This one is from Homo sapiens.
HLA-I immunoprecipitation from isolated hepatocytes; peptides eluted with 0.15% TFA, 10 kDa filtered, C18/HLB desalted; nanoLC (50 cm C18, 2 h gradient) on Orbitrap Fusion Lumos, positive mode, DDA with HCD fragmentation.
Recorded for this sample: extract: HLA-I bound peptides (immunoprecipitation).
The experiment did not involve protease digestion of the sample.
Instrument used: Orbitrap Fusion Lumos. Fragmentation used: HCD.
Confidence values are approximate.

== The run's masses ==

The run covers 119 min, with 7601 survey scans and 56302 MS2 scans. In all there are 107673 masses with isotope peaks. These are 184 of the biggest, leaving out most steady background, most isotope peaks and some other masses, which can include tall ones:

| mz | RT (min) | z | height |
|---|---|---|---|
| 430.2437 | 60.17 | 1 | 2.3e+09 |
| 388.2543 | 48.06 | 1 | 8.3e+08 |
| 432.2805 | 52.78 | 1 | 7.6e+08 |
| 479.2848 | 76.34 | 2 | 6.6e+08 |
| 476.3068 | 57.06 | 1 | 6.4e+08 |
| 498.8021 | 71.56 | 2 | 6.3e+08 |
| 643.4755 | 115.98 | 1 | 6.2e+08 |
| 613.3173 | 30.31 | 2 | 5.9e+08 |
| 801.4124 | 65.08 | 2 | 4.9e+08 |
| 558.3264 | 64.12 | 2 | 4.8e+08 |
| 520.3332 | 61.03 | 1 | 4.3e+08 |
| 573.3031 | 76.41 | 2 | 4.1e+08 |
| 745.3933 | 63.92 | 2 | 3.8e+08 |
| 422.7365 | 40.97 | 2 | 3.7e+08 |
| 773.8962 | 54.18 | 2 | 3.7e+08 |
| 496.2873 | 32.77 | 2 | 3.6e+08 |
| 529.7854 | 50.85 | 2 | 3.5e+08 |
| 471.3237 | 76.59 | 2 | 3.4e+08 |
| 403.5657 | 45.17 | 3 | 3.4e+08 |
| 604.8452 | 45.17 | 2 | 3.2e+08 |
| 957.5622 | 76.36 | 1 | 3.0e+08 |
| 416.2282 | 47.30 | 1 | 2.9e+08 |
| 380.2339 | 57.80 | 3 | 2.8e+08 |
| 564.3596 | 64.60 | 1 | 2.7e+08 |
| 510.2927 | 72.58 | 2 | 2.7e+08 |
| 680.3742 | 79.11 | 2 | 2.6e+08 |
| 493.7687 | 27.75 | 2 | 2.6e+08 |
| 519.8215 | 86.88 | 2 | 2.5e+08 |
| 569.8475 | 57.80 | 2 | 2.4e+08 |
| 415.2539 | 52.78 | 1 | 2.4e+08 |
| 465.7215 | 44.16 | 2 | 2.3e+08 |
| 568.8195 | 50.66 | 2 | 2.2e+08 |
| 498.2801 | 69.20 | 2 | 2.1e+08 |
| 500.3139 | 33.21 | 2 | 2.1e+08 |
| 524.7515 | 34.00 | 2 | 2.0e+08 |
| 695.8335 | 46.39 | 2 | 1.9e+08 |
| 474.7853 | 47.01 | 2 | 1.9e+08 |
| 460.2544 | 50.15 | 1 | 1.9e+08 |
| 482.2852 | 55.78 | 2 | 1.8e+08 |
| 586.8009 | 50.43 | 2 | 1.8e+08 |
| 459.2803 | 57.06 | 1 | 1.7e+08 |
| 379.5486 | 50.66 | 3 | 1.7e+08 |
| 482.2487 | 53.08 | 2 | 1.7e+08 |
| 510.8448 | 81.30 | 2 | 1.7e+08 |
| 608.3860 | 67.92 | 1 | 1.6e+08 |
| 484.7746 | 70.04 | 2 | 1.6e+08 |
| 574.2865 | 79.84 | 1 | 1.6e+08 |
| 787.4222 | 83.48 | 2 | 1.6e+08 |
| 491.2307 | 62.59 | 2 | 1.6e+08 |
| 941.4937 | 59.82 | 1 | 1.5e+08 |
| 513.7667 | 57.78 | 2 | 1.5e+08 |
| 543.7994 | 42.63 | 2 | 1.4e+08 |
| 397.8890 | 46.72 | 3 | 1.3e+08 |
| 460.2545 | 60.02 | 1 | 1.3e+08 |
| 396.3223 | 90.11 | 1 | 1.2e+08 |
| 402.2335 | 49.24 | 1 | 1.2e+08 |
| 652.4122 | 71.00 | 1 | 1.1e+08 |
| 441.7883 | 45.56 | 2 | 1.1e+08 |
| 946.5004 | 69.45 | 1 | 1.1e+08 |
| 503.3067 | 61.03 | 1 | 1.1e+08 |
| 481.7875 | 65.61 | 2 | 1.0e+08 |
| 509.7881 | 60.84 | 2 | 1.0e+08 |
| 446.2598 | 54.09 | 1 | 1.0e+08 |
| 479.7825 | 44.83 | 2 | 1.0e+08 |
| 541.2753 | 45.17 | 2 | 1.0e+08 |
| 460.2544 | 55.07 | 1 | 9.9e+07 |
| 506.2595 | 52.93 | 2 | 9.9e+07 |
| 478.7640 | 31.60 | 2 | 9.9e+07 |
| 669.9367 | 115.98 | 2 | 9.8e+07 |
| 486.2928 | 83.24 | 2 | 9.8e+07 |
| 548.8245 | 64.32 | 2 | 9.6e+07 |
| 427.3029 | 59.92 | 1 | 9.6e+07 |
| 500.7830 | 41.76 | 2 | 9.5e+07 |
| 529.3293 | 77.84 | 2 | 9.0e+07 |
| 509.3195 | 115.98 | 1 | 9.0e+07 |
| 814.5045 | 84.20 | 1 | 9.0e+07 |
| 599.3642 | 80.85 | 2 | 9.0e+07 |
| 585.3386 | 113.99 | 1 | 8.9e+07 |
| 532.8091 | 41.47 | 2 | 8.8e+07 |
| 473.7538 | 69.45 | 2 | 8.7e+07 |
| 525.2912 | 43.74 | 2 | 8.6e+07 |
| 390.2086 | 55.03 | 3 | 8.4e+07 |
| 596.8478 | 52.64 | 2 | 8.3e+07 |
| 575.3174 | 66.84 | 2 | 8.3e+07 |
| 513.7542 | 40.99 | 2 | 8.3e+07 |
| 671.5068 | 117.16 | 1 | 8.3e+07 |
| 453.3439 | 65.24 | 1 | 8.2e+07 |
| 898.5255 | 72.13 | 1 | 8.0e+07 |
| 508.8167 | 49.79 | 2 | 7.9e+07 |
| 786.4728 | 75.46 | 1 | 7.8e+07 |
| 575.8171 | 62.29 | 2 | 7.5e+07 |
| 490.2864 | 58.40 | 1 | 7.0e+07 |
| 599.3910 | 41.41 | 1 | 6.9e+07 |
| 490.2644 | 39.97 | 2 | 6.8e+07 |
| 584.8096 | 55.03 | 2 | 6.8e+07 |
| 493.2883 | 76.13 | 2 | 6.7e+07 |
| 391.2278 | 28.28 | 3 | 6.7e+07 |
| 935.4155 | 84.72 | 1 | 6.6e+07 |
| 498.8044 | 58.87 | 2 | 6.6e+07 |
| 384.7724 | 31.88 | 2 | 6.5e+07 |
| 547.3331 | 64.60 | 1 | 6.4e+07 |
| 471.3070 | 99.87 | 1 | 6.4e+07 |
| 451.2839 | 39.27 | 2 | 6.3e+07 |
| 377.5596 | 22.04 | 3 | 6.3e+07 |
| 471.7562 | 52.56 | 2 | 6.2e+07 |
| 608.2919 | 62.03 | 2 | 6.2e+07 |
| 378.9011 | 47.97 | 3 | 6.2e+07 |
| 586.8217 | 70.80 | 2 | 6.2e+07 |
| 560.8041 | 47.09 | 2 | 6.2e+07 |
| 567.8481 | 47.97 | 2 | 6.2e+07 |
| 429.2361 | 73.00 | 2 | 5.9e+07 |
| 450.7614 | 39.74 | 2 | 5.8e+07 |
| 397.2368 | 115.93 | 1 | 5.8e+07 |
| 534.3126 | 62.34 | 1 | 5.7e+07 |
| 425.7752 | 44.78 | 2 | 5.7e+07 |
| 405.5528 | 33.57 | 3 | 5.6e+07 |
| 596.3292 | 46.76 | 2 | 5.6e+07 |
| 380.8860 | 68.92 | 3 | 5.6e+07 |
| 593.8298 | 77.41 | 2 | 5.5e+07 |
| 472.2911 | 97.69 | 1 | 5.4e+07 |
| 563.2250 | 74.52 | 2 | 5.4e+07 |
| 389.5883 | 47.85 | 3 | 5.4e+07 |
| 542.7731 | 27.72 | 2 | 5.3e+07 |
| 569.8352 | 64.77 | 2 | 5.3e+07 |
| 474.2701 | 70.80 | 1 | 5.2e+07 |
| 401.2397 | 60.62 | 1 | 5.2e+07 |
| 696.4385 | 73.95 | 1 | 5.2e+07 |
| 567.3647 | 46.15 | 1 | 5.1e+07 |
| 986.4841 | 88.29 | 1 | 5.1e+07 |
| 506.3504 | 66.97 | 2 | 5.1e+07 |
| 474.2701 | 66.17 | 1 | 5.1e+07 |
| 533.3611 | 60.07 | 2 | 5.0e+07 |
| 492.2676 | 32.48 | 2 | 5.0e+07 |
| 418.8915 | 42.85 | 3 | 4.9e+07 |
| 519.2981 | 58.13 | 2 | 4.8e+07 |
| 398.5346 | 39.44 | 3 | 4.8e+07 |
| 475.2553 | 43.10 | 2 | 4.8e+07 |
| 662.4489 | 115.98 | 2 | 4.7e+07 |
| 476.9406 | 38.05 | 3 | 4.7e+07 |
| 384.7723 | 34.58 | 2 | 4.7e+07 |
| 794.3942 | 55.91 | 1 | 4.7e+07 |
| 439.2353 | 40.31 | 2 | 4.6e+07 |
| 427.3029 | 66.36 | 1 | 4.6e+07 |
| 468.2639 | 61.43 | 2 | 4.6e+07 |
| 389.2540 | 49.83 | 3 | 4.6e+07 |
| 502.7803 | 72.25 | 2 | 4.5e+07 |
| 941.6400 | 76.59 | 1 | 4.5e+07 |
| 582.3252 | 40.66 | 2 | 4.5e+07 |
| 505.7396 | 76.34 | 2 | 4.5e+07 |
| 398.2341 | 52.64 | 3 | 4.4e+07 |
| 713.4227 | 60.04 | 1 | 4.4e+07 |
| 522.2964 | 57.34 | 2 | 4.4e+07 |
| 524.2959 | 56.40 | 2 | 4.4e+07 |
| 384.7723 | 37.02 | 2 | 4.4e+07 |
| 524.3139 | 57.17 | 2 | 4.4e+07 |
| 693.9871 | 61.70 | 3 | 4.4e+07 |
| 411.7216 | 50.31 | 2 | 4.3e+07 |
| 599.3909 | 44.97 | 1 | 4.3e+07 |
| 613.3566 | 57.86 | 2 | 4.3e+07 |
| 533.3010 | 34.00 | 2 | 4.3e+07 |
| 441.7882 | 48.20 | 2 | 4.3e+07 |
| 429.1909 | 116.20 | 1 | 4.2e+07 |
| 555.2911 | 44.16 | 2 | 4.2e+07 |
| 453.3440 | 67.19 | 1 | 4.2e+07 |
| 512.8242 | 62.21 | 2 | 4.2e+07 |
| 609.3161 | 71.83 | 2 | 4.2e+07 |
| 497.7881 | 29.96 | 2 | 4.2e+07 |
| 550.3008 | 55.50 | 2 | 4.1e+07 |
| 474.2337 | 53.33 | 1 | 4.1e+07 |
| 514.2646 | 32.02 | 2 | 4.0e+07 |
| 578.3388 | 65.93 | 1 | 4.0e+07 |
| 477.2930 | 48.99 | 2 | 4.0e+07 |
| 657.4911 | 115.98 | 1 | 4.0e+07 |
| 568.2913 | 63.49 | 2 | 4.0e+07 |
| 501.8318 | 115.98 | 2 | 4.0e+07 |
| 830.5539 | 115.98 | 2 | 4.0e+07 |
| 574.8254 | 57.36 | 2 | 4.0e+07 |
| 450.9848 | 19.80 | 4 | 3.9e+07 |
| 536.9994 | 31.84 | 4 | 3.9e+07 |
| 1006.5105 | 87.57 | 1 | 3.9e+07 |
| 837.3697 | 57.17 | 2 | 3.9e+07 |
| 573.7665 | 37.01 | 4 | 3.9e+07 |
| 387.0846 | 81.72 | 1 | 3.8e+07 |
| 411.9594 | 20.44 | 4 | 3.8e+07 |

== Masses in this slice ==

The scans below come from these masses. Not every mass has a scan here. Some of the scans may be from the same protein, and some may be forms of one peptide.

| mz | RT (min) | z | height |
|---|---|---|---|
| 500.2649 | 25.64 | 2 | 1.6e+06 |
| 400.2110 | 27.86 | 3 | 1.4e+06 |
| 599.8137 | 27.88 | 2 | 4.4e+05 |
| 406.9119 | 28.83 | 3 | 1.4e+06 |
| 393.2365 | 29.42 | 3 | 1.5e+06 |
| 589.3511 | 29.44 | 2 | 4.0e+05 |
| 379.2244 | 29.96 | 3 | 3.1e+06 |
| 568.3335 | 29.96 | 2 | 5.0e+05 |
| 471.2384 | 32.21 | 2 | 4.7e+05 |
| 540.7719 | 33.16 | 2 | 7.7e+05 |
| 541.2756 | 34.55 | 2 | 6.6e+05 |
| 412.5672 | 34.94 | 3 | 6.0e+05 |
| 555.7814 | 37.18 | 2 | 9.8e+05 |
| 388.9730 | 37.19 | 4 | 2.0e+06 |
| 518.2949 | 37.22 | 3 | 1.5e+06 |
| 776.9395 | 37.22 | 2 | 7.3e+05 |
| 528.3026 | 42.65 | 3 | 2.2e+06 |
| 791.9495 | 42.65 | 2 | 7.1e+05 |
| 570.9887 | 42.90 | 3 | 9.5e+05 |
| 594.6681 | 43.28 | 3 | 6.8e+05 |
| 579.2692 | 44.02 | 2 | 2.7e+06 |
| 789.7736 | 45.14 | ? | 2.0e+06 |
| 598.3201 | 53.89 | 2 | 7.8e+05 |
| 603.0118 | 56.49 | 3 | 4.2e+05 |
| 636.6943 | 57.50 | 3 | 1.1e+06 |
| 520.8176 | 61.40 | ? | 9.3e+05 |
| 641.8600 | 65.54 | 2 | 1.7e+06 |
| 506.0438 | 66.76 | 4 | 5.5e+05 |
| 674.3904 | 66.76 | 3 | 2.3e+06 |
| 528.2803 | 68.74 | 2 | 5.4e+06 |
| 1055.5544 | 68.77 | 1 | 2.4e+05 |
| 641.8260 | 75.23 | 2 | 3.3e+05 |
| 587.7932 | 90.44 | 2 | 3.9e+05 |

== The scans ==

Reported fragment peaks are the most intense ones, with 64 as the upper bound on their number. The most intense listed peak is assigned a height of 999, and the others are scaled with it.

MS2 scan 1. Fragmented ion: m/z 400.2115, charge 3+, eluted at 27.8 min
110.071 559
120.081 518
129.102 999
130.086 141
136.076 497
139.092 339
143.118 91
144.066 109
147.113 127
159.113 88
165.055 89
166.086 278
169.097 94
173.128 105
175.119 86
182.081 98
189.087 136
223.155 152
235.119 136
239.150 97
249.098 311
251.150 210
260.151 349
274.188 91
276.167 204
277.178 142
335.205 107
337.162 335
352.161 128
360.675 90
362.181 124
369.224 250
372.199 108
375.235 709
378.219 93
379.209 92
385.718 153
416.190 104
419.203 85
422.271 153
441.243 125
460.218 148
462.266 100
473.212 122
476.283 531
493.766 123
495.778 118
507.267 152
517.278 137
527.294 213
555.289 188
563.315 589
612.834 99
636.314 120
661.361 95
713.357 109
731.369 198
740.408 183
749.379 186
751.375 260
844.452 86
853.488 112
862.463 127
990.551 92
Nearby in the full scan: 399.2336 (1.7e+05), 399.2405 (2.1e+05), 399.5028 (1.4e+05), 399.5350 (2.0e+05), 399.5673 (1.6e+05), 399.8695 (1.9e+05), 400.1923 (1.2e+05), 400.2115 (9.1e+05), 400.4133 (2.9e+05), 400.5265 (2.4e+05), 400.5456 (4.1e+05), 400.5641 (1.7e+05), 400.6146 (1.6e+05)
What it could be:
#1 AQHLGESTVRT 99%
From: ATP synthase F(1) complex subunit beta, mitochondrial (ATP5F1B, P06576)
Peak annotations: y2 (276.167), y3 (375.235), y4 (476.283), y5 (563.315), y7 (749.379), y8 (862.463), b3 (337.162), b5 (507.267), b6 (636.314), y7-H2O (731.369), y8-H2O (844.452), y10-H2O^2 (555.289), internal QHL (379.209), H immonium (110.071)

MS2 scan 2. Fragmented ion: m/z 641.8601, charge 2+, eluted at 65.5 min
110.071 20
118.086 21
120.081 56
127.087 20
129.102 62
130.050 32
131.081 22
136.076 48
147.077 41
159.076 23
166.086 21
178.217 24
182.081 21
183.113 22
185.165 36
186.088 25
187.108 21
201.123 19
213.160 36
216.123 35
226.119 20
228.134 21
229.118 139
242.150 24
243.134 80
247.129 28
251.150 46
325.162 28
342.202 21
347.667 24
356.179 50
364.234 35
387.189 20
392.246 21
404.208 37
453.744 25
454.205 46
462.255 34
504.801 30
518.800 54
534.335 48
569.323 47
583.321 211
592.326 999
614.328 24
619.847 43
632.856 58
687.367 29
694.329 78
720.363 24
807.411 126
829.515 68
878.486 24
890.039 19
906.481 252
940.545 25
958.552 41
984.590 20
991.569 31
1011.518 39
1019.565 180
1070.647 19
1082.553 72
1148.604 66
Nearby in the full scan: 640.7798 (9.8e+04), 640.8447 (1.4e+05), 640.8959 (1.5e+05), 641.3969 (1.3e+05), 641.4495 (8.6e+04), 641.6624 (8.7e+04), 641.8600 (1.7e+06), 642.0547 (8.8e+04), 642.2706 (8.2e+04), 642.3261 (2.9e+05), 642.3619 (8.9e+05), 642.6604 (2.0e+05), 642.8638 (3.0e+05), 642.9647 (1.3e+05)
What it could be:
#1 [Gln->pyro-Glu]-QGRETRLVLEV 95%
From: ATP synthase F(1) complex subunit beta, mitochondrial (ATP5F1B, P06576)
Peak annotations: y1 (118.086), y2 (247.129), y7 (829.515), y8 (958.552), b3 (325.162), b4 (454.205), b6^2 (356.179), b8^2 (462.255), b9^2 (518.800), b10^2 (583.321), y2-H2O (229.118), y3-H2O (342.202), y8-H2O (940.545), b6-NH3 (694.329), b6-NH3^2 (347.667), b7-NH3 (807.411), b7-NH3^2 (404.208), b8-NH3 (906.481), b8-NH3^2 (453.744), b9-NH3 (1019.565), b10-NH3 (1148.604), p-H2O^2 (632.856), internal LV-CO (185.165), internal LV (213.160), internal LE (243.134)

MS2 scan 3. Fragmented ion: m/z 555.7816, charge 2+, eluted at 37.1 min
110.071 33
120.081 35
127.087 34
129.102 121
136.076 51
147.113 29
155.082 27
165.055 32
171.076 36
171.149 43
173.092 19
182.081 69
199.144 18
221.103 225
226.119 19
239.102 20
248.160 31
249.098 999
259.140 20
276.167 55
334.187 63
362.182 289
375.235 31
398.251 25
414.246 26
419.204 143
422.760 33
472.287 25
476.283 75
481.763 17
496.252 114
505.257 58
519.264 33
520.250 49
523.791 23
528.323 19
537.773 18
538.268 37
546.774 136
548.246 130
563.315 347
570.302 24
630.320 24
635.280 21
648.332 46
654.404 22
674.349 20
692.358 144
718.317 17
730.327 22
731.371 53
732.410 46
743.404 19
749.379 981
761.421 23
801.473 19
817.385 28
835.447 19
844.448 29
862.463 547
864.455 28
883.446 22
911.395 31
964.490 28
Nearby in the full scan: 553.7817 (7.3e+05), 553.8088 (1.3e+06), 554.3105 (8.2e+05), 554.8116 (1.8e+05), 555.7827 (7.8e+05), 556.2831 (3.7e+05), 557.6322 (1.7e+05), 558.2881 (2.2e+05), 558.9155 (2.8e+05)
Against scan 1, this peptide measures about 88.06 Da lighter. The peaks in common include scan 1's y2, y3, y4, y5, y7 and y8. Moved by the same mass: scan 1's b3 to 249.098 (b2 here), b5 to 419.204 (b4 here), b6 to 548.246 (b5 here).
What it could be:
#1 [Gln->pyro-Glu]-QHLGESTVRT 99%
From: ATP synthase F(1) complex subunit beta, mitochondrial (ATP5F1B, P06576)
Peak annotations: y2 (276.167), y3 (375.235), y4 (476.283), y5 (563.315), y6 (692.358), y7 (749.379), y8 (862.463), b2 (249.098), b3 (362.182), b4 (419.204), b5 (548.246), b6 (635.280), b9^2 (496.252), y2-NH3 (259.140), y6-H2O (674.349), y7-H2O (731.371), y8-H2O (844.448), b7-H2O (718.317), b8-H2O (817.385), a2 (221.103), a3 (334.187), a5 (520.250), p-H2O^2 (546.774), H immonium (110.071)

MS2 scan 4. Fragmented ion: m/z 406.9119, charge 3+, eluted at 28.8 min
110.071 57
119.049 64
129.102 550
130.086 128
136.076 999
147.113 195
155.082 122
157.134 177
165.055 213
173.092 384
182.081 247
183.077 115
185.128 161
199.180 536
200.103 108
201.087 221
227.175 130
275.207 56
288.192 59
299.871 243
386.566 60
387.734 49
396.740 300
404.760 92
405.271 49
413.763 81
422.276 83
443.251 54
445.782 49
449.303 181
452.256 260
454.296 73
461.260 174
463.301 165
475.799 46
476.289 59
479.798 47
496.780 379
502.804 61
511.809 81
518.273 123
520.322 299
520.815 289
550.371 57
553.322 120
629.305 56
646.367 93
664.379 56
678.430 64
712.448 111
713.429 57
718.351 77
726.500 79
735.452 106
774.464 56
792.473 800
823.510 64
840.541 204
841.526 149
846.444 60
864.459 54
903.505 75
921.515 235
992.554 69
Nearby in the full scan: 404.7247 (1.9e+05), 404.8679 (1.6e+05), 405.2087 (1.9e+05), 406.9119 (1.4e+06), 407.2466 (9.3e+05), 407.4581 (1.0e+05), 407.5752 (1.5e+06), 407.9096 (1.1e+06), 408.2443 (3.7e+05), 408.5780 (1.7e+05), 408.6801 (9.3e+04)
What it could be:
#1 ILAEGGGAKFKK 99%
From: Elongation factor Tu, mitochondrial (TUFM, P49411)
Peak annotations: y1 (147.113), y2 (275.207), y3 (422.276), y4 (550.371), y6 (678.430), y7 (735.452), y8 (792.473), y8^2 (396.740), y9 (921.515), y9^2 (461.260), y10 (992.554), y10^2 (496.780), y11^2 (553.322), b2 (227.175), y1-H2O (129.102), y1-NH3 (130.086), y9-H2O (903.505), y9-H2O^2 (452.256), a2 (199.180)

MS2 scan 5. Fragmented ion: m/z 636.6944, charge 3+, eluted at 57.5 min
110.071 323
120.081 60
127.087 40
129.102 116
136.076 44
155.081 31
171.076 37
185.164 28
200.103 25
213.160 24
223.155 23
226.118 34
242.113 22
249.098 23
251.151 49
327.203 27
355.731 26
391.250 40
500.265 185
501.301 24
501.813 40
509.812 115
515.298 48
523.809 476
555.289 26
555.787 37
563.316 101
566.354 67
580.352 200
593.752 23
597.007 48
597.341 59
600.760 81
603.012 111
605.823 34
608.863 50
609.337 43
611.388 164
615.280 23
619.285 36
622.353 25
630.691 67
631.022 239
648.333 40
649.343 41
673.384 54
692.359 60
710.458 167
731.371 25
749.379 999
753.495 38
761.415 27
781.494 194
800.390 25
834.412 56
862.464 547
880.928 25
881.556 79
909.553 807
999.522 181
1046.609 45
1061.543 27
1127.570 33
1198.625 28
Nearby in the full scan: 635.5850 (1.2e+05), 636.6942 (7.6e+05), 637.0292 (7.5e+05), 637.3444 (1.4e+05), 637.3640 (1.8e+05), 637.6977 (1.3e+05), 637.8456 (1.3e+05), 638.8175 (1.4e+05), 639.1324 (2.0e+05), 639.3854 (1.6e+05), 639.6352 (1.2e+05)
Compared with scan 1, this peptide measures about 709.45 Da heavier. The peaks in common include scan 1's y5, y7 and y8. Moved by the same mass: that scan's b3 to 1046.609 (b9 here).
What it could be:
#1 RLVLEVAQHLGESTVRT 99%
From: ATP synthase F(1) complex subunit beta, mitochondrial (ATP5F1B, P06576)
Peak annotations: y5 (563.316), y6 (692.359), y7 (749.379), y8 (862.464), y9 (999.522), y9^2 (500.265), y11 (1198.625), y12^2 (649.343), b5 (611.388), b6 (710.458), b6^2 (355.731), b7 (781.494), b7^2 (391.250), b8 (909.553), b9 (1046.609), b9^2 (523.809), b10^2 (580.352), b11^2 (608.863), b12^2 (673.384), y7-H2O (731.371), y10-H2O^2 (555.289), y10-NH3^2 (555.787), b2-NH3^2 (127.087), b9-NH3^2 (515.298), a7 (753.495), a8 (881.556), p-H2O^3 (630.691), p-NH3^3 (631.022), internal LV-CO (185.164), internal AQ (200.103), internal LV (213.160), internal HL-CO (223.155), internal HL (251.151), H immonium (110.071)

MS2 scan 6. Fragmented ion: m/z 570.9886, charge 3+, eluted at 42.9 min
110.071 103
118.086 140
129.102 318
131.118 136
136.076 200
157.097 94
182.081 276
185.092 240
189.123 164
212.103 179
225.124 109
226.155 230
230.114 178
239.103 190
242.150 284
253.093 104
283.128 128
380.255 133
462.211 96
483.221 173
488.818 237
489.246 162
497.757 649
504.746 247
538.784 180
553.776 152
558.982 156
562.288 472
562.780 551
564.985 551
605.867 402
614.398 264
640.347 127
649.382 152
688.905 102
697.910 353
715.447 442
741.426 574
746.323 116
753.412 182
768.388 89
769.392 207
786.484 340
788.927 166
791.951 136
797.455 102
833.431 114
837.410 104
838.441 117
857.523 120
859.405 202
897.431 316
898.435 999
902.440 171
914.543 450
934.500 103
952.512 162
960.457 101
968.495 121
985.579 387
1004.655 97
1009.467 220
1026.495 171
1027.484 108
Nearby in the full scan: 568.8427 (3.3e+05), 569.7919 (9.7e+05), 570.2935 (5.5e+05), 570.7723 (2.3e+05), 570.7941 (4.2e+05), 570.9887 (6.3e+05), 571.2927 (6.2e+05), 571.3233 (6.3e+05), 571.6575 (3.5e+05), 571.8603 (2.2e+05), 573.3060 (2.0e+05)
What it could be:
#1 QTSPSPKAGAATGRIVAV 99%
From: ATP synthase F(1) complex subunit beta, mitochondrial (ATP5F1B, P06576)
Peak annotations: y1 (118.086), y2 (189.123), y6 (614.398), y7 (715.447), y8 (786.484), y9 (857.523), y10 (914.543), y11 (985.579), y13^2 (605.867), y14^2 (649.382), y15^2 (697.910), y16^2 (741.426), y17^2 (791.951), b2 (230.114), y15-H2O^2 (688.905), b2-H2O (212.103), b5-H2O (483.221), b9-NH3 (837.410), b16-NH3^2 (753.412), b17-NH3^2 (788.927), p-H2O^3 (564.985)

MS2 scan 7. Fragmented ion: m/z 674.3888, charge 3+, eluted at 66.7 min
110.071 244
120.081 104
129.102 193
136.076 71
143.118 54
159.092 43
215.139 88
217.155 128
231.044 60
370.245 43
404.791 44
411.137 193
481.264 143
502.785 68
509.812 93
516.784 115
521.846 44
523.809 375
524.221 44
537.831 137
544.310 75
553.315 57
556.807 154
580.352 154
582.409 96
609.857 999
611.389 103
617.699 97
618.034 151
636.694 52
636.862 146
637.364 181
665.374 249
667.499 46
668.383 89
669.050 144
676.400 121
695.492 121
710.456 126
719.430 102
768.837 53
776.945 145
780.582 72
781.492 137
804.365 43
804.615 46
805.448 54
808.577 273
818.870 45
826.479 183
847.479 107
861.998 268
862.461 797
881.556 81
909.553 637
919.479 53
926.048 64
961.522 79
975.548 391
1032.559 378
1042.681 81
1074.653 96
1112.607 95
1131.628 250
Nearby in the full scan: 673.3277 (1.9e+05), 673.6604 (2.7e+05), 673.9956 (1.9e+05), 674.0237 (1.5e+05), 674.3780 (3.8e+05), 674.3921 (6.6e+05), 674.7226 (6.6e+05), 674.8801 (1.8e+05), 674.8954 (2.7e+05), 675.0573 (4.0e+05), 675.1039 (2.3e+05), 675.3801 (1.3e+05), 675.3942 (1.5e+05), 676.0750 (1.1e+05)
Compared with scan 5, the neutral mass is about 113.08 Da heavier. Recurring here: that scan's b5, b6, b7, b8, b9^2 and b10^2. Shifted by that mass: scan 5's y5 to 676.400 (y6 here), y6 to 805.448 (y7 here), y7 to 862.461 (y8 here), y8 to 975.548 (y9 here), y9 to 1112.607 (y10 here).
What it could be:
#1 RLVLEVAQHLGESTVRTI 90%
From: ATP synthase F(1) complex subunit beta, mitochondrial (ATP5F1B, P06576)
Peak annotations: y6 (676.400), y7 (805.448), y8 (862.461), y9 (975.548), y10 (1112.607), y10^2 (556.807), b5 (611.389), b6 (710.456), b7 (781.492), b8 (909.553), b9^2 (523.809), b10^2 (580.352), y2-H2O (215.139), a8 (881.556), p-H2O^3 (668.383), H immonium (110.071)

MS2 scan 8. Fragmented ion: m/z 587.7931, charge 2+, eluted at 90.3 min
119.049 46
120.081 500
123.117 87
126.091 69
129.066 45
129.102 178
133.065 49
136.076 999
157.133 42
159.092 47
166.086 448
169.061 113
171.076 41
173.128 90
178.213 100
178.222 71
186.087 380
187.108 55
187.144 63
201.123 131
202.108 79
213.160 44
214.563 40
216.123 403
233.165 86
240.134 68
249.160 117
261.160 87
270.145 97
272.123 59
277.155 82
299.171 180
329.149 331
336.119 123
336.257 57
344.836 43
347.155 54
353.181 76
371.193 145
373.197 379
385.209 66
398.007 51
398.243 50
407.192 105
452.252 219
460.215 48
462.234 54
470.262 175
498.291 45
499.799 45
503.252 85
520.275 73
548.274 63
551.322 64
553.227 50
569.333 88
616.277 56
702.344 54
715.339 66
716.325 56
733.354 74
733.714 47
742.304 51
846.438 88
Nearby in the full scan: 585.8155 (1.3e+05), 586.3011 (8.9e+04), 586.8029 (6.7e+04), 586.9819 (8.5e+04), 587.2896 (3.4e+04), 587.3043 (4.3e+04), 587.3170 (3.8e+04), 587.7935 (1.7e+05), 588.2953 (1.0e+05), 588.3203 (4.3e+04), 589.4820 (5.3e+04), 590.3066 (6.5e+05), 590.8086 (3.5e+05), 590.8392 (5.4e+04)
What it could be:
#1 GQIYGDVLYF 99%
From: 3-beta-hydroxysteroid-Delta(8),Delta(7)-isomerase (EBP, Q15125)
Peak annotations: y1 (166.086), y2 (329.149), b2 (186.087), b3 (299.171), b4 (462.234), b7 (733.354), b8 (846.438), b2-NH3 (169.061), b6-H2O (616.277), b7-H2O (715.339), b7-NH3 (716.325), internal VL (213.160), internal IY-CO (249.160), internal GDV (272.123), internal IY (277.155), internal YGD (336.119), internal GDVL (385.209), F immonium (120.081), Y immonium (136.076)

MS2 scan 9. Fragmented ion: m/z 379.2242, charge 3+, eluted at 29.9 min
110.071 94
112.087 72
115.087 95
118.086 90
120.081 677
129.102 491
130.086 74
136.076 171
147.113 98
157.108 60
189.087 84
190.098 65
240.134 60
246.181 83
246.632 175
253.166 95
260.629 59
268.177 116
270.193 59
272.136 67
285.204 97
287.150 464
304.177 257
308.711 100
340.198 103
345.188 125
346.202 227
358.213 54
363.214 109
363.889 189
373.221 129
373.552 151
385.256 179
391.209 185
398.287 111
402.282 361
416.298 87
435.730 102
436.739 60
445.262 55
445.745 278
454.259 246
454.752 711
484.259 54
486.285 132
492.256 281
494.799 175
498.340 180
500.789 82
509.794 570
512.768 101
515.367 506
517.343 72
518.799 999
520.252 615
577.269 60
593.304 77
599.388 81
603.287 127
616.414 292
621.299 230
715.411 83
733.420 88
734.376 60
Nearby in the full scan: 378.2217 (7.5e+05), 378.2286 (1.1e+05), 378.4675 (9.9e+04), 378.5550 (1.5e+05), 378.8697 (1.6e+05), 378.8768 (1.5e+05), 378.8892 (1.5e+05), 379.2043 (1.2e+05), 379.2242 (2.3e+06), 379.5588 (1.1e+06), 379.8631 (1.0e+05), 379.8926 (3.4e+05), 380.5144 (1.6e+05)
What it could be:
#1 FRSETLRKV 99%
From: Sulfotransferase 2A1 (SULT2A1, Q06520)
Peak annotations: y1 (118.086), y2 (246.181), y3 (402.282), y4 (515.367), y5 (616.414), y5^2 (308.711), y8^2 (494.799), b2 (304.177), b3 (391.209), b4 (520.252), b4^2 (260.629), b5 (621.299), b7^2 (445.745), b8^2 (509.794), y3-NH3 (385.256), y4-NH3 (498.340), y5-NH3 (599.388), y8-NH3^2 (486.285), b2-NH3 (287.150), b5-H2O (603.287), b7-H2O^2 (436.739), b8-H2O^2 (500.789), a3 (363.214), a4 (492.256), a5 (593.304), p-H2O^3 (373.221), p-NH3^3 (373.552), internal LR (270.193), internal RK (285.204), internal LRK (398.287), R-NH3 immonium (112.087), F immonium (120.081)

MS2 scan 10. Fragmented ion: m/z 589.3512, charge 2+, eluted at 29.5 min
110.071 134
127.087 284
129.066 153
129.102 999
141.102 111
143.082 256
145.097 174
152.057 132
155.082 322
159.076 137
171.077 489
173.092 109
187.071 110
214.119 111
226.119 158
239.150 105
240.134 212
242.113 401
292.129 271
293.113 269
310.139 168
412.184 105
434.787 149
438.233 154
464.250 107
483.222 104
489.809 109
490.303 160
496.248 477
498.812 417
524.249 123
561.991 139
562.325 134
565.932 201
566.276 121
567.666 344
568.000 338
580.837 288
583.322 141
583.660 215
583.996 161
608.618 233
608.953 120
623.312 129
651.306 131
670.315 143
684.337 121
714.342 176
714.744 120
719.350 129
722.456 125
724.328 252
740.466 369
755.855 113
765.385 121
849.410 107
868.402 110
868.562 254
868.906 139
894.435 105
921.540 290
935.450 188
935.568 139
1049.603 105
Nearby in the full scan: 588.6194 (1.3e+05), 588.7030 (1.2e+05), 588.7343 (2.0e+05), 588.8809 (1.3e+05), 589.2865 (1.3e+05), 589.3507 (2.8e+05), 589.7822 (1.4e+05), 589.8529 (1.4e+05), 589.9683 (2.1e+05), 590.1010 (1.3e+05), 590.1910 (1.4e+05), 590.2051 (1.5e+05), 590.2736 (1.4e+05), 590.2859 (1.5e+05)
What it could be:
#1 KQKELLKQY 99%
From: ATP-binding cassette sub-family F member 1 (ABCF1, Q8NE71)
Peak annotations: y2 (310.139), y3 (438.233), y7 (921.540), y8 (1049.603), b6 (740.466), b7 (868.562), b7^2 (434.787), b8^2 (498.812), y2-H2O (292.129), y2-NH3 (293.113), b2-H2O (239.150), b2-NH3 (240.134), b6-H2O (722.456), b8-H2O^2 (489.809), b8-NH3^2 (490.303), p-NH3^2 (580.837)

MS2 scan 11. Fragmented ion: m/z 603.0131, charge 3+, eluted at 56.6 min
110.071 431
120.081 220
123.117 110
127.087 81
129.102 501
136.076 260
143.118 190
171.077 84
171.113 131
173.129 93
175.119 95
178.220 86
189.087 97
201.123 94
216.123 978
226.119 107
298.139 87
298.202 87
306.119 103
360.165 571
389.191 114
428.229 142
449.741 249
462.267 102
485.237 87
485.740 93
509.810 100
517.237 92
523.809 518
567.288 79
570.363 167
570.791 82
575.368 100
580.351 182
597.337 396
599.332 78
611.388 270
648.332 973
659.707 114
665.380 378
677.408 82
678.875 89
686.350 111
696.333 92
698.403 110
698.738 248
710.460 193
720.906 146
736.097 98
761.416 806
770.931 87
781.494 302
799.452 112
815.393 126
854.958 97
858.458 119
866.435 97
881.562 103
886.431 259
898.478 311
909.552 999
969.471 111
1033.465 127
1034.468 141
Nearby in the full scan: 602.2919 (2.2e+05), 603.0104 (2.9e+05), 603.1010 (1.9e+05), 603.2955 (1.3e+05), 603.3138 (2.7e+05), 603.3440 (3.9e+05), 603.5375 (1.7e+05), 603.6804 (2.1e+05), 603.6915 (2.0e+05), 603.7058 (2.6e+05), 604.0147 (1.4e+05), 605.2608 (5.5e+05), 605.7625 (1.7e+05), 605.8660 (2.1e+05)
Relative to scan 5, the neutral mass is about 101.04 Da lighter. Recurring here: that scan's b5, b6, b7, b8, b9^2 and b10^2. Moved by the same mass, divided by the ion's charge: scan 5's y5 to 462.267 (y4 here), y7 to 648.332 (y6 here), y8 to 761.416 (y7 here), y9 to 898.478 (y8 here), y9^2 to 449.741 (y8^2 here).
What it could be:
#1 RLVLEVAQHLGESTVR 99%
From: ATP synthase F(1) complex subunit beta, mitochondrial (ATP5F1B, P06576)
Peak annotations: y1 (175.119), y4 (462.267), y6 (648.332), y7 (761.416), y8 (898.478), y8^2 (449.741), b5 (611.388), b6 (710.460), b7 (781.494), b8 (909.552), b9^2 (523.809), b10^2 (580.351), b2-NH3^2 (127.087), a8 (881.562), p-NH3^3 (597.337), internal VA-CO (143.118), internal ST-H2O (171.077), internal VA (171.113), internal TV-CO (173.129), internal ST (189.087), internal TV (201.123), H immonium (110.071)

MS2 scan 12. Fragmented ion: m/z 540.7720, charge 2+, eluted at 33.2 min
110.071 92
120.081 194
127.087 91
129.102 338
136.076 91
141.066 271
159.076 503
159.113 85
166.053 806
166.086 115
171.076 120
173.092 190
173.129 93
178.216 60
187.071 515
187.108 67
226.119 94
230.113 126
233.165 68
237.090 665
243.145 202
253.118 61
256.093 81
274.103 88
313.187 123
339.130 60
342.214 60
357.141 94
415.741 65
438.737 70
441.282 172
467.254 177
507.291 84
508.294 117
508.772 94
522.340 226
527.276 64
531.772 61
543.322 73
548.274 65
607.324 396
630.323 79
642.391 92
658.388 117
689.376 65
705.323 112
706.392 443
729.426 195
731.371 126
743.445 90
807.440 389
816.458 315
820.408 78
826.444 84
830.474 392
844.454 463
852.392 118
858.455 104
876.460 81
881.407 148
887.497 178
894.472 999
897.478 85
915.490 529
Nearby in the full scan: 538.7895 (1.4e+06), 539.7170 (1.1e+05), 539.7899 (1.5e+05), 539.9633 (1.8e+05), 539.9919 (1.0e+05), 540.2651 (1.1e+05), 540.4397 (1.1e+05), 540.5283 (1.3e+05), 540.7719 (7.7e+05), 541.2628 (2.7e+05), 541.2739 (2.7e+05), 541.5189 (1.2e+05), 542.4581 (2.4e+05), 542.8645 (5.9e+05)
What it could be:
#1 GESTVRTIAM[Oxidation] 99%
From: ATP synthase F(1) complex subunit beta, mitochondrial (ATP5F1B, P06576)
Peak annotations: y1 (166.053), y2 (237.090), y5 (607.324), y6 (706.392), y7 (807.440), y8 (894.472), b2 (187.071), b3 (274.103), b6 (630.323), b7 (731.371), b8 (844.454), b9 (915.490), y2-CH4SO (173.092), y5-CH4SO (543.322), y6-CH4SO (642.391), y7-CH4SO (743.445), y8-CH4SO (830.474), y8-H2O (876.460), y8-H2O^2 (438.737), b3-H2O (256.093), b4-H2O (357.141), b8-H2O (826.444), b9-H2O (897.478), a2 (159.076), a8 (816.458), a9 (887.497), p-CH4SO^2 (508.772), p-H2O^2 (531.772)

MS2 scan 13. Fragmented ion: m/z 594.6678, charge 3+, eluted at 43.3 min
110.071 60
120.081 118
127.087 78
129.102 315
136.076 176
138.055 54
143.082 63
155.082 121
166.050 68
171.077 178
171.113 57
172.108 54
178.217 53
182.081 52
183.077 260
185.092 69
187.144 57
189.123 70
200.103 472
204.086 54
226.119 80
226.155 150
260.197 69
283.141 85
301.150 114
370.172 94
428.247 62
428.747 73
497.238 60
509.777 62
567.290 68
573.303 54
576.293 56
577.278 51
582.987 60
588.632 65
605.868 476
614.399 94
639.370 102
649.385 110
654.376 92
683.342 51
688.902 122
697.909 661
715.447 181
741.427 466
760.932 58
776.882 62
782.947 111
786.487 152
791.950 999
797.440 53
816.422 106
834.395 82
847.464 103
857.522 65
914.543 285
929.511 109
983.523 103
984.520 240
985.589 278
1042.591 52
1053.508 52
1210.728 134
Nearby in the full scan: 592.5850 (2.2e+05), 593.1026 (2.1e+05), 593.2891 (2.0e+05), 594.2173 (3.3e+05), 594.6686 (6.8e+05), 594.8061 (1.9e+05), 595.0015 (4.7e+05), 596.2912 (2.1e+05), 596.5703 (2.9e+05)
Against scan 6, this peptide measures about 71.04 Da heavier. Shared peaks include scan 6's y9, y10, y11, y13^2, y14^2, y15^2, y16^2 and y17^2. Shifted by that mass: scan 6's b2 to 301.150 (b3 here).
What it could be:
#1 AQTSPSPKAGAATGRIVAV 99%
From: ATP synthase F(1) complex subunit beta, mitochondrial (ATP5F1B, P06576)
Peak annotations: y2 (189.123), y6 (614.399), y7 (715.447), y8 (786.487), y9 (857.522), y10 (914.543), y11 (985.589), y13 (1210.728), y13^2 (605.868), y14^2 (649.385), y15^2 (697.909), y16^2 (741.427), y17^2 (791.950), b2 (200.103), b3 (301.150), b17^2 (797.440), y2-H2O (171.113), y15-H2O^2 (688.902), y17-H2O^2 (782.947), y18-NH3^2 (847.464), b2-NH3 (183.077), b3-H2O (283.141), b4-H2O (370.172), b13-NH3^2 (576.293), a2 (172.108), internal AA (143.082), internal SP (185.092), internal PK (226.155)

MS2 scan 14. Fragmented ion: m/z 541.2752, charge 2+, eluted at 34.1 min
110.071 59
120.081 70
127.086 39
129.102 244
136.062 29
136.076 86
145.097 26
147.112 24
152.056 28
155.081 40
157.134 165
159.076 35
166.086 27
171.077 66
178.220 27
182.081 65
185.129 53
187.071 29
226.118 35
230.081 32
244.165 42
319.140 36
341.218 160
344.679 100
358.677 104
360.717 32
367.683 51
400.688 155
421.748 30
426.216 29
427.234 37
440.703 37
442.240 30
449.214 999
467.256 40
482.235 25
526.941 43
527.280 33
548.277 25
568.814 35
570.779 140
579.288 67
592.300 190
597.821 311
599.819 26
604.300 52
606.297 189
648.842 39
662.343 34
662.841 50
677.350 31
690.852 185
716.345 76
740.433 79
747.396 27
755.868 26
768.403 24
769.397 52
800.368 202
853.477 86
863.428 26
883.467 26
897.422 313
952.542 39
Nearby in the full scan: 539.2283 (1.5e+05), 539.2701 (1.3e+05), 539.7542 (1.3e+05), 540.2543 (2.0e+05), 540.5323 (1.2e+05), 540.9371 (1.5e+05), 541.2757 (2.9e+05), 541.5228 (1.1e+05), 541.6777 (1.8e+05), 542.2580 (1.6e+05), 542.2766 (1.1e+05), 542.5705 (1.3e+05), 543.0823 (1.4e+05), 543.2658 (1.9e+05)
What it could be: unknown

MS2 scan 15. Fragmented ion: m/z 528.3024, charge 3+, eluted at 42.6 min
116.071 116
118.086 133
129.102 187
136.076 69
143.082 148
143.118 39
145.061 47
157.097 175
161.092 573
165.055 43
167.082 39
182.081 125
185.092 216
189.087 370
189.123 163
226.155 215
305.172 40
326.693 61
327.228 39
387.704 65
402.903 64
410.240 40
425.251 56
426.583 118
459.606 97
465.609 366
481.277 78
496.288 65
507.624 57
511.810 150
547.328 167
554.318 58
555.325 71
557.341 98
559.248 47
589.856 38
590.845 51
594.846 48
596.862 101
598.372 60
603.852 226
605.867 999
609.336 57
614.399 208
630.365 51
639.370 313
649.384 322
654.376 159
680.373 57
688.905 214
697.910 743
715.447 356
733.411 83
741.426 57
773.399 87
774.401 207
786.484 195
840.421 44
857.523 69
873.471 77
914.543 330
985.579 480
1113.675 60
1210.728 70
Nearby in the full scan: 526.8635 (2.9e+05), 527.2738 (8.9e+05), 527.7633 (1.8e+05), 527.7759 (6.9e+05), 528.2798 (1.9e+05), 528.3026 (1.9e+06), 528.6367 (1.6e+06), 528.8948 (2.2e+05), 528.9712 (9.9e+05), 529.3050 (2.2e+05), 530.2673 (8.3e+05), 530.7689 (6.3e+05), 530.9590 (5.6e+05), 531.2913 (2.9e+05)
Compared with scan 6, the neutral mass is about 128.06 Da lighter. Recurring here: scan 6's y8, y9, y10, y11, y13^2, y14^2, y15^2 and y16^2.
What it could be:
#1 TSPSPKAGAATGRIVAV 99%
From: ATP synthase F(1) complex subunit beta, mitochondrial (ATP5F1B, P06576)
Peak annotations: y1 (118.086), y2 (189.123), y6 (614.399), y7 (715.447), y8 (786.484), y9 (857.523), y10 (914.543), y11 (985.579), y12 (1113.675), y12^2 (557.341), y13 (1210.728), y13^2 (605.867), y14^2 (649.384), y15^2 (697.910), y15^3 (465.609), y16^2 (741.426), b2 (189.087), b16^2 (733.411), y13-H2O^2 (596.862), y15-H2O^2 (688.905), a2 (161.092), internal AA (143.082), internal SP-CO (157.097), internal SP-H2O (167.082), internal SP (185.092), internal PK (226.155), internal PSPK (410.240), internal PKAGA (425.251), internal PSPKA (481.277), internal PKAGAA (496.288)

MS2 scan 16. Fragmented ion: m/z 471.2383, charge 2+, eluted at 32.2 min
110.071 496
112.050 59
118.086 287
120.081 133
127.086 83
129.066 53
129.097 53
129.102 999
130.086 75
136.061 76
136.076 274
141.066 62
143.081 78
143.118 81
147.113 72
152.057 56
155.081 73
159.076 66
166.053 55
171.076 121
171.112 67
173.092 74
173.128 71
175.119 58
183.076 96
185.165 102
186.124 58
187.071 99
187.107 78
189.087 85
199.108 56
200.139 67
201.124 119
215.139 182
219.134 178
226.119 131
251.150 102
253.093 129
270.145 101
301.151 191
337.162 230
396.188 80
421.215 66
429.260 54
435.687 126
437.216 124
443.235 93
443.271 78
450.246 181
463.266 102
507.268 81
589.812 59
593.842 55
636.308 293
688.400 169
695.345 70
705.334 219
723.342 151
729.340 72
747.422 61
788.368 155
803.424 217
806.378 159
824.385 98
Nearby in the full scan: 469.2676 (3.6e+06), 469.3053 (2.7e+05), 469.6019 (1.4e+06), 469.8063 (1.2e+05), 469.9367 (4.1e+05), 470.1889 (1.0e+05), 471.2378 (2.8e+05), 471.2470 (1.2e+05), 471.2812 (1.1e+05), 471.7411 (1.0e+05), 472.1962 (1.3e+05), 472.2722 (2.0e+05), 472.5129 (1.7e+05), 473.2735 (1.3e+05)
Relative to scan 1, the neutral mass is about 257.15 Da lighter. Recurring here: that scan's b3, b5 and b6. Shifted by that mass: that scan's y3 to 118.086 (y1 here), y4 to 219.134 (y2 here).
What it could be:
#1 AQHLGESTV 99%
From: ATP synthase F(1) complex subunit beta, mitochondrial (ATP5F1B, P06576)
Peak annotations: y1 (118.086), y2 (219.134), b3 (337.162), b4 (450.246), b5 (507.268), b6 (636.308), b7 (723.342), b8 (824.385), y2-H2O (201.124), b2-NH3 (183.076), b7-H2O (705.334), b8-H2O (806.378), a7 (695.345), internal HLGE (437.216), H immonium (110.071)

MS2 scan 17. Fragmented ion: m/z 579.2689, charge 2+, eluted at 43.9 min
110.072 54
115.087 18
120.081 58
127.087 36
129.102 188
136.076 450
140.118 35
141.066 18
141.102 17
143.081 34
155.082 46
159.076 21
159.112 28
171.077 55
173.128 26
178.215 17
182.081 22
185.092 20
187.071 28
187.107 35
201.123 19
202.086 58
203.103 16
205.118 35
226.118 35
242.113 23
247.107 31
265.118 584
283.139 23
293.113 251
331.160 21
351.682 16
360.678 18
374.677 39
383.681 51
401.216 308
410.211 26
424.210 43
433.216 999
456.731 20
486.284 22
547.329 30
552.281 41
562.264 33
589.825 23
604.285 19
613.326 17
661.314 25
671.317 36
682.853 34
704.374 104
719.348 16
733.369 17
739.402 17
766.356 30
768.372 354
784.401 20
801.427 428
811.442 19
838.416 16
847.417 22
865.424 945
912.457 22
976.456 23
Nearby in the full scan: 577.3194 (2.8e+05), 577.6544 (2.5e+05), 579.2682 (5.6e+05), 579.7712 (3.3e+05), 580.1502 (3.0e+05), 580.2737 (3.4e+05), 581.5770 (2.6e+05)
What it could be:
#1 YEPPRYM[Oxidation]SV 98%
From: Diphthine methyl ester synthase (DPH5, Q9H2P9)
Peak annotations: y2 (205.118), y5 (671.317), y6 (768.372), y7 (865.424), y7^2 (433.216), b2 (293.113), y2-H2O (187.107), y6-CH4SO (704.374), y7-CH4SO (801.427), y7-H2O (847.417), y7-CH4SO^2 (401.216), y7-H2O^2 (424.210), y8-H2O (976.456), a2 (265.118), internal PPRYM[Oxidation] (661.314), Y immonium (136.076)

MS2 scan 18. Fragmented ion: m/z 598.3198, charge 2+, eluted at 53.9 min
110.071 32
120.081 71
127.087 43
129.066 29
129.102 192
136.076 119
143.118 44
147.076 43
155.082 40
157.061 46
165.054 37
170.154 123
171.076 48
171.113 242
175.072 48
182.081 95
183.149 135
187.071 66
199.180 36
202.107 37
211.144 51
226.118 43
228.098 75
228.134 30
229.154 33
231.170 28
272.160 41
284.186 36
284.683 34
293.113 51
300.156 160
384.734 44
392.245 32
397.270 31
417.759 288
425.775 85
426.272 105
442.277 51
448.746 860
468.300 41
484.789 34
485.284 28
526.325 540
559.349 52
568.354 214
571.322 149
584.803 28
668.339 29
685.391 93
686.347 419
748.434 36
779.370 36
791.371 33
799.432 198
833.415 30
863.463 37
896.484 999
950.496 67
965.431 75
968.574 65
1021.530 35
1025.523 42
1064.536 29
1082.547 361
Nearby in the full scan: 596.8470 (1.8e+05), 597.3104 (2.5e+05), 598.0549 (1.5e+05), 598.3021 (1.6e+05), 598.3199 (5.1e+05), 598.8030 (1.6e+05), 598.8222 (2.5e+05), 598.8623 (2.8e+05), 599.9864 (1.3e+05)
What it could be:
#1 IGEPIDERGPI 99%
From: ATP synthase F(1) complex subunit beta, mitochondrial (ATP5F1B, P06576)
Peak annotations: y2 (229.154), y4 (442.277), y5 (571.322), y6 (686.347), y7 (799.432), y8 (896.484), y8^2 (448.746), y9 (1025.523), y10 (1082.547), b2 (171.113), b3 (300.156), b10 (1064.536), y2-H2O (211.144), y6-H2O (668.339), a2 (143.118), a3 (272.160), internal GP-CO (127.087), internal GP (155.082), internal GE (187.071)

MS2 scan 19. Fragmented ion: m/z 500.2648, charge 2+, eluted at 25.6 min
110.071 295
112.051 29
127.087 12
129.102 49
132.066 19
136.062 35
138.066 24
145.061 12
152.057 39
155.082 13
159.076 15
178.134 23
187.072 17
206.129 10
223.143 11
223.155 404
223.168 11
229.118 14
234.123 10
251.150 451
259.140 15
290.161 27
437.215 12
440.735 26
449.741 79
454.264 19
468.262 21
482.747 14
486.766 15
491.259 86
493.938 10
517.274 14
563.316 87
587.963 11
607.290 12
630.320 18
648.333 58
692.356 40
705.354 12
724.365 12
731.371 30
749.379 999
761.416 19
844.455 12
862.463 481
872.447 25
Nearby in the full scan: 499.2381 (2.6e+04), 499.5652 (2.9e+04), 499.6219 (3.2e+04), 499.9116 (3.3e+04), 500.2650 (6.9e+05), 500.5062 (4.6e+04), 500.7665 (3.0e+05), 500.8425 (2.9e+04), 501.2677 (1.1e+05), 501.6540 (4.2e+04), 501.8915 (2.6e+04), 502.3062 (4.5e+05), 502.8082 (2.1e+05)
Relative to scan 1, the neutral mass is about 199.10 Da lighter. Shared peaks include scan 1's y5, y7 and y8. Moved by the same mass: scan 1's b6 to 437.215 (b4 here).
What it could be:
#1 HLGESTVRT 99%
From: ATP synthase F(1) complex subunit beta, mitochondrial (ATP5F1B, P06576)
Peak annotations: y5 (563.316), y6 (692.356), y7 (749.379), y8 (862.463), b2 (251.150), b4 (437.215), b7 (724.365), b8^2 (440.735), y2-NH3 (259.140), y7-H2O (731.371), y8-H2O (844.455), b3-H2O (290.161), b6-H2O (607.290), a2 (223.155), p-H2O^2 (491.259), internal GE-CO (159.076), internal GE (187.072), H immonium (110.071)

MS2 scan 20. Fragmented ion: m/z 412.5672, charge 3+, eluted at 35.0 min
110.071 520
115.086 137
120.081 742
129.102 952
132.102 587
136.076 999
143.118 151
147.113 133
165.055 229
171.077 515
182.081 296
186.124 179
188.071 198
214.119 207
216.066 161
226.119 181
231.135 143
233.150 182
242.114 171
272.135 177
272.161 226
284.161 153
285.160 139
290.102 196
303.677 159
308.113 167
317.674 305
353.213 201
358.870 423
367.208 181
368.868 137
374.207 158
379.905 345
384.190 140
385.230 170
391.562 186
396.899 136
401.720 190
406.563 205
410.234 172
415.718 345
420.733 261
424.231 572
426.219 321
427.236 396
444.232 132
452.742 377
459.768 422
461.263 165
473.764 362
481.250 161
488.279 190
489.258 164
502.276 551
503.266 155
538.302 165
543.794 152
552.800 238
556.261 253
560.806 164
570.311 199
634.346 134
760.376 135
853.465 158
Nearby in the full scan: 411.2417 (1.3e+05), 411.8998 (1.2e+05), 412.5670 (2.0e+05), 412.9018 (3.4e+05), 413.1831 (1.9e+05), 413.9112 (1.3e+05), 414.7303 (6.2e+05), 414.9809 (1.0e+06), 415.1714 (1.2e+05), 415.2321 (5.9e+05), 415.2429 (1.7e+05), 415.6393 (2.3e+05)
What it could be:
#1 RDKPHVNVGTI 98%
From: Elongation factor Tu, mitochondrial (TUFM, P49411)
Peak annotations: y1 (132.102), y2 (233.150), b2 (272.135), b5 (634.346), b5^2 (317.674), b6^2 (367.208), b7^2 (424.231), b8^2 (473.764), b9^2 (502.276), b10^2 (552.800), y3-H2O (272.161), b7-NH3^2 (415.718), b10-H2O^2 (543.794), p-H2O^3 (406.563), H immonium (110.071)

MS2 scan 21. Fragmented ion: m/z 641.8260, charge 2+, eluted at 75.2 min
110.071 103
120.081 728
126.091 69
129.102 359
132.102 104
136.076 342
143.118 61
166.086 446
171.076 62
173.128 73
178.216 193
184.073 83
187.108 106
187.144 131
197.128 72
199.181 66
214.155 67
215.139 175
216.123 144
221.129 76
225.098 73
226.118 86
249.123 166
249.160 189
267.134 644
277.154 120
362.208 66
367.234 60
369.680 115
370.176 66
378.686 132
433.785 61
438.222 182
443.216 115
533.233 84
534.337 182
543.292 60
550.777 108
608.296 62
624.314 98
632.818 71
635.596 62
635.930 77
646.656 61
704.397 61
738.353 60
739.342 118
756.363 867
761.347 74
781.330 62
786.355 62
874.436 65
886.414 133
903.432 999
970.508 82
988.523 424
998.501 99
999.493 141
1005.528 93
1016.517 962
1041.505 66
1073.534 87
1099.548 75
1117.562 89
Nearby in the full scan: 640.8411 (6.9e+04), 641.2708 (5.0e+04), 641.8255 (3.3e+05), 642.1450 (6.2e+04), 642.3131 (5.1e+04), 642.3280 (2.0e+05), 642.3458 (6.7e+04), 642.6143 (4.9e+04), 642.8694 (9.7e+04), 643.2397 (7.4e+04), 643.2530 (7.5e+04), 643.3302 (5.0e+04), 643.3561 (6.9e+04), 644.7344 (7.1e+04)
What it could be:
#1 QIRNEDFLTF 75%
Peak annotations: y1 (166.086), y2 (267.134), y8 (1041.505), b6 (756.363), b6^2 (378.686), b7 (903.432), b8 (1016.517), b9 (1117.562), y2-H2O (249.123), y3-H2O (362.208), b5-NH3 (624.314), b6-H2O (738.353), b6-NH3 (739.342), b6-H2O^2 (369.680), b6-NH3^2 (370.176), b7-NH3 (886.414), b7-H2O^2 (443.216), b8-H2O (998.501), b8-NH3 (999.493), b9-H2O (1099.548), b9-NH3^2 (550.777), a2 (214.155), a8 (988.523), p-H2O^2 (632.818), internal LT-CO (187.144), internal LT-H2O (197.128), internal LT (215.139), F immonium (120.081)

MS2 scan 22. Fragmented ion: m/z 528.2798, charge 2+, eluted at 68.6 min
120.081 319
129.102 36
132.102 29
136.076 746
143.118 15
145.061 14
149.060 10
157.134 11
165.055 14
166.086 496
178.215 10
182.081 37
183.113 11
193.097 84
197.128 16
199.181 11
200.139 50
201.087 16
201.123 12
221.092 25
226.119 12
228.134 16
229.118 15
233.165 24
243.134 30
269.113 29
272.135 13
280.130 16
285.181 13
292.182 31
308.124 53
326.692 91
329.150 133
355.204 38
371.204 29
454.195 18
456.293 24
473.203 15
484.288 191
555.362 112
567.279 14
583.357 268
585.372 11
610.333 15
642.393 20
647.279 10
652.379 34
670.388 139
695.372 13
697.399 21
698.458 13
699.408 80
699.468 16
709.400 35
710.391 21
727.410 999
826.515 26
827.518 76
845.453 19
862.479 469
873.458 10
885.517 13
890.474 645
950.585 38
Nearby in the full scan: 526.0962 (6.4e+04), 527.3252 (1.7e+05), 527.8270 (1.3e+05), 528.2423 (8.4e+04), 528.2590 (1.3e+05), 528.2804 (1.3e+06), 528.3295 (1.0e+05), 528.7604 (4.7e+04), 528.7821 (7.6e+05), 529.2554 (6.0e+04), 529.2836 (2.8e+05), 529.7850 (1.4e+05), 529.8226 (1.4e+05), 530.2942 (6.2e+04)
What it could be:
#1 RDVLVSGYF 99%
From: Sulfotransferase 2A1 (SULT2A1, Q06520)
Peak annotations: y1 (166.086), y2 (329.150), y4 (473.203), b2 (272.135), b3 (371.204), b4 (484.288), b5 (583.357), b5^2 (292.182), b6 (670.388), b7 (727.410), b8 (890.474), b6-H2O (652.379), b6-H2O^2 (326.692), b7-H2O (709.400), b7-H2O^2 (355.204), a4 (456.293), a5 (555.362), a6 (642.393), a8 (862.479), internal SG (145.061), internal GY-CO (193.097), internal GY (221.092), internal SGY (308.124), F immonium (120.081), Y immonium (136.076)

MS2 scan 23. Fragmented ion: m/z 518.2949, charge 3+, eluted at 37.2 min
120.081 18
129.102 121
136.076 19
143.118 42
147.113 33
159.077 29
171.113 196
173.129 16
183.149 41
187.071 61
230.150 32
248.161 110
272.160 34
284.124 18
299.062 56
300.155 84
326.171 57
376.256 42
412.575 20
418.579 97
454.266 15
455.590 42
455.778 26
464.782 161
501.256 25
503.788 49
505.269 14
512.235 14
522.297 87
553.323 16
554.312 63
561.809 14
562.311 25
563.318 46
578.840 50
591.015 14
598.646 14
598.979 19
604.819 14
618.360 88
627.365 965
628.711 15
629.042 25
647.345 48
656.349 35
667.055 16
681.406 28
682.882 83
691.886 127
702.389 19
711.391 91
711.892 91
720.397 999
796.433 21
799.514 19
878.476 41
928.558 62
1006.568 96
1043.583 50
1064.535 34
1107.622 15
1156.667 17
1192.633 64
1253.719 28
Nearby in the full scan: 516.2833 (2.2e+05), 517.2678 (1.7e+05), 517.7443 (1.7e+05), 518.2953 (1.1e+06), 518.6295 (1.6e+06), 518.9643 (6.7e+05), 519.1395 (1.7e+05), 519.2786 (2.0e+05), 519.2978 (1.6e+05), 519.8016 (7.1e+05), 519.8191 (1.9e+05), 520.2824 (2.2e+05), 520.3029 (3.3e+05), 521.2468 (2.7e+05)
Compared with scan 18, the neutral mass is about 357.24 Da heavier. Shared peaks include that scan's b2, b3 and b10. Shifted by that mass: that scan's y4 to 799.514 (y7 here), y5 to 928.558 (y8 here), y6 to 1043.583 (y9 here), y7 to 1156.667 (y10 here), y8 to 1253.719 (y11 here).
What it could be:
#1 IGEPIDERGPIKTK 99%
From: ATP synthase F(1) complex subunit beta, mitochondrial (ATP5F1B, P06576)
Peak annotations: y1 (147.113), y2 (248.161), y3 (376.256), y7 (799.514), y8 (928.558), y8^2 (464.782), y9 (1043.583), y9^2 (522.297), y10 (1156.667), y10^2 (578.840), y11 (1253.719), y11^2 (627.365), y11^3 (418.579), y12^2 (691.886), y13^2 (720.397), b2 (171.113), b3 (300.155), b10 (1064.535), y1-H2O (129.102), y2-H2O (230.150), y8-H2O^2 (455.778), y11-H2O^2 (618.360), y12-H2O^2 (682.882), y13-H2O^2 (711.391), a2 (143.118), a3 (272.160), internal GE-CO (159.077), internal GE (187.071), internal GEP (284.124), internal PID (326.171), y13-H2O^2 isotope (711.892)

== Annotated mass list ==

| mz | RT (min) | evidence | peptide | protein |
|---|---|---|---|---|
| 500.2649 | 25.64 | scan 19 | HLGESTVRT | ATP5F1B |
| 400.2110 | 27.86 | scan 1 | AQHLGESTVRT | ATP5F1B |
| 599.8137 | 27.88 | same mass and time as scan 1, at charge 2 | AQHLGESTVRT | ATP5F1B |
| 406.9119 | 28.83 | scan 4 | ILAEGGGAKFKK | TUFM |
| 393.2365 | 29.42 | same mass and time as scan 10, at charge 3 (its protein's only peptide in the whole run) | KQKELLKQY | ABCF1 (rests on one peptide) |
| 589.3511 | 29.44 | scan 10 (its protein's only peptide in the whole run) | KQKELLKQY | ABCF1 (rests on one peptide) |
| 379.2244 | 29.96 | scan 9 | FRSETLRKV | SULT2A1 |
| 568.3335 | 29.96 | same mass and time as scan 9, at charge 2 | FRSETLRKV | SULT2A1 |
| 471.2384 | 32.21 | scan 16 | AQHLGESTV | ATP5F1B |
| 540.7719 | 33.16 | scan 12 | GESTVRTIAM[Oxidation] | ATP5F1B |
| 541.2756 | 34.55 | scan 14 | unknown | - |
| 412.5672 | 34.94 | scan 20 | RDKPHVNVGTI | TUFM |
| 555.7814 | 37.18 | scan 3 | [Gln->pyro-Glu]-QHLGESTVRT | ATP5F1B |
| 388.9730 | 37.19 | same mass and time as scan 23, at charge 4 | IGEPIDERGPIKTK | ATP5F1B |
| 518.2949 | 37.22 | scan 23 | IGEPIDERGPIKTK | ATP5F1B |
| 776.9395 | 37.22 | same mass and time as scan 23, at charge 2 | IGEPIDERGPIKTK | ATP5F1B |
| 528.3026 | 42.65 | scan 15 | TSPSPKAGAATGRIVAV | ATP5F1B |
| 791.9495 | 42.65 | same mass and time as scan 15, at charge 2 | TSPSPKAGAATGRIVAV | ATP5F1B |
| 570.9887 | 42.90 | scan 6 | QTSPSPKAGAATGRIVAV | ATP5F1B |
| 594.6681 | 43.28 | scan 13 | AQTSPSPKAGAATGRIVAV | ATP5F1B |
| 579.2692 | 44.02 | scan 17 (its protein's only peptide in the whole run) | YEPPRYM[Oxidation]SV | DPH5 (rests on one peptide) |
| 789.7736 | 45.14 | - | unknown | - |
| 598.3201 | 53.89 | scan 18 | IGEPIDERGPI | ATP5F1B |
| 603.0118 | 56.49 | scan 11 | RLVLEVAQHLGESTVR | ATP5F1B |
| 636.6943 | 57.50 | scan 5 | RLVLEVAQHLGESTVRT | ATP5F1B |
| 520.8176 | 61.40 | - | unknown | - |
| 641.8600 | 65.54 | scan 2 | [Gln->pyro-Glu]-QGRETRLVLEV | ATP5F1B |
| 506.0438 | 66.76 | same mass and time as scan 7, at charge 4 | RLVLEVAQHLGESTVRTI | ATP5F1B |
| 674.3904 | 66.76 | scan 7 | RLVLEVAQHLGESTVRTI | ATP5F1B |
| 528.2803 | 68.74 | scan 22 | RDVLVSGYF | SULT2A1 |
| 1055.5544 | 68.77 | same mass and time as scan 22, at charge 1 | RDVLVSGYF | SULT2A1 |
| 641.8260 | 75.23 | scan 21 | QIRNEDFLTF (uncertain) | - |
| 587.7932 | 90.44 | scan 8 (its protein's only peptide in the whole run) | GQIYGDVLYF | EBP (rests on one peptide) |

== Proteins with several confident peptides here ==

- Scans 1, 2, 3, 5, 6, 7, 11, 12, 13, 15, 16, 18, 19 and 23: 14 peptides of ATP synthase F(1) complex subunit beta, mitochondrial (ATP5F1B, P06576). These scans cover residues 48-66, 89-113 and 148-161 of its 529 residues.
- Scans 4 and 20: 2 peptides of Elongation factor Tu, mitochondrial (TUFM, P49411). These scans cover residues 56-66 and 83-94 of its 455 residues.
- Scans 9 and 22: 2 peptides of Sulfotransferase 2A1 (SULT2A1, Q06520). These scans cover residues 18-26 and 124-132 of its 285 residues.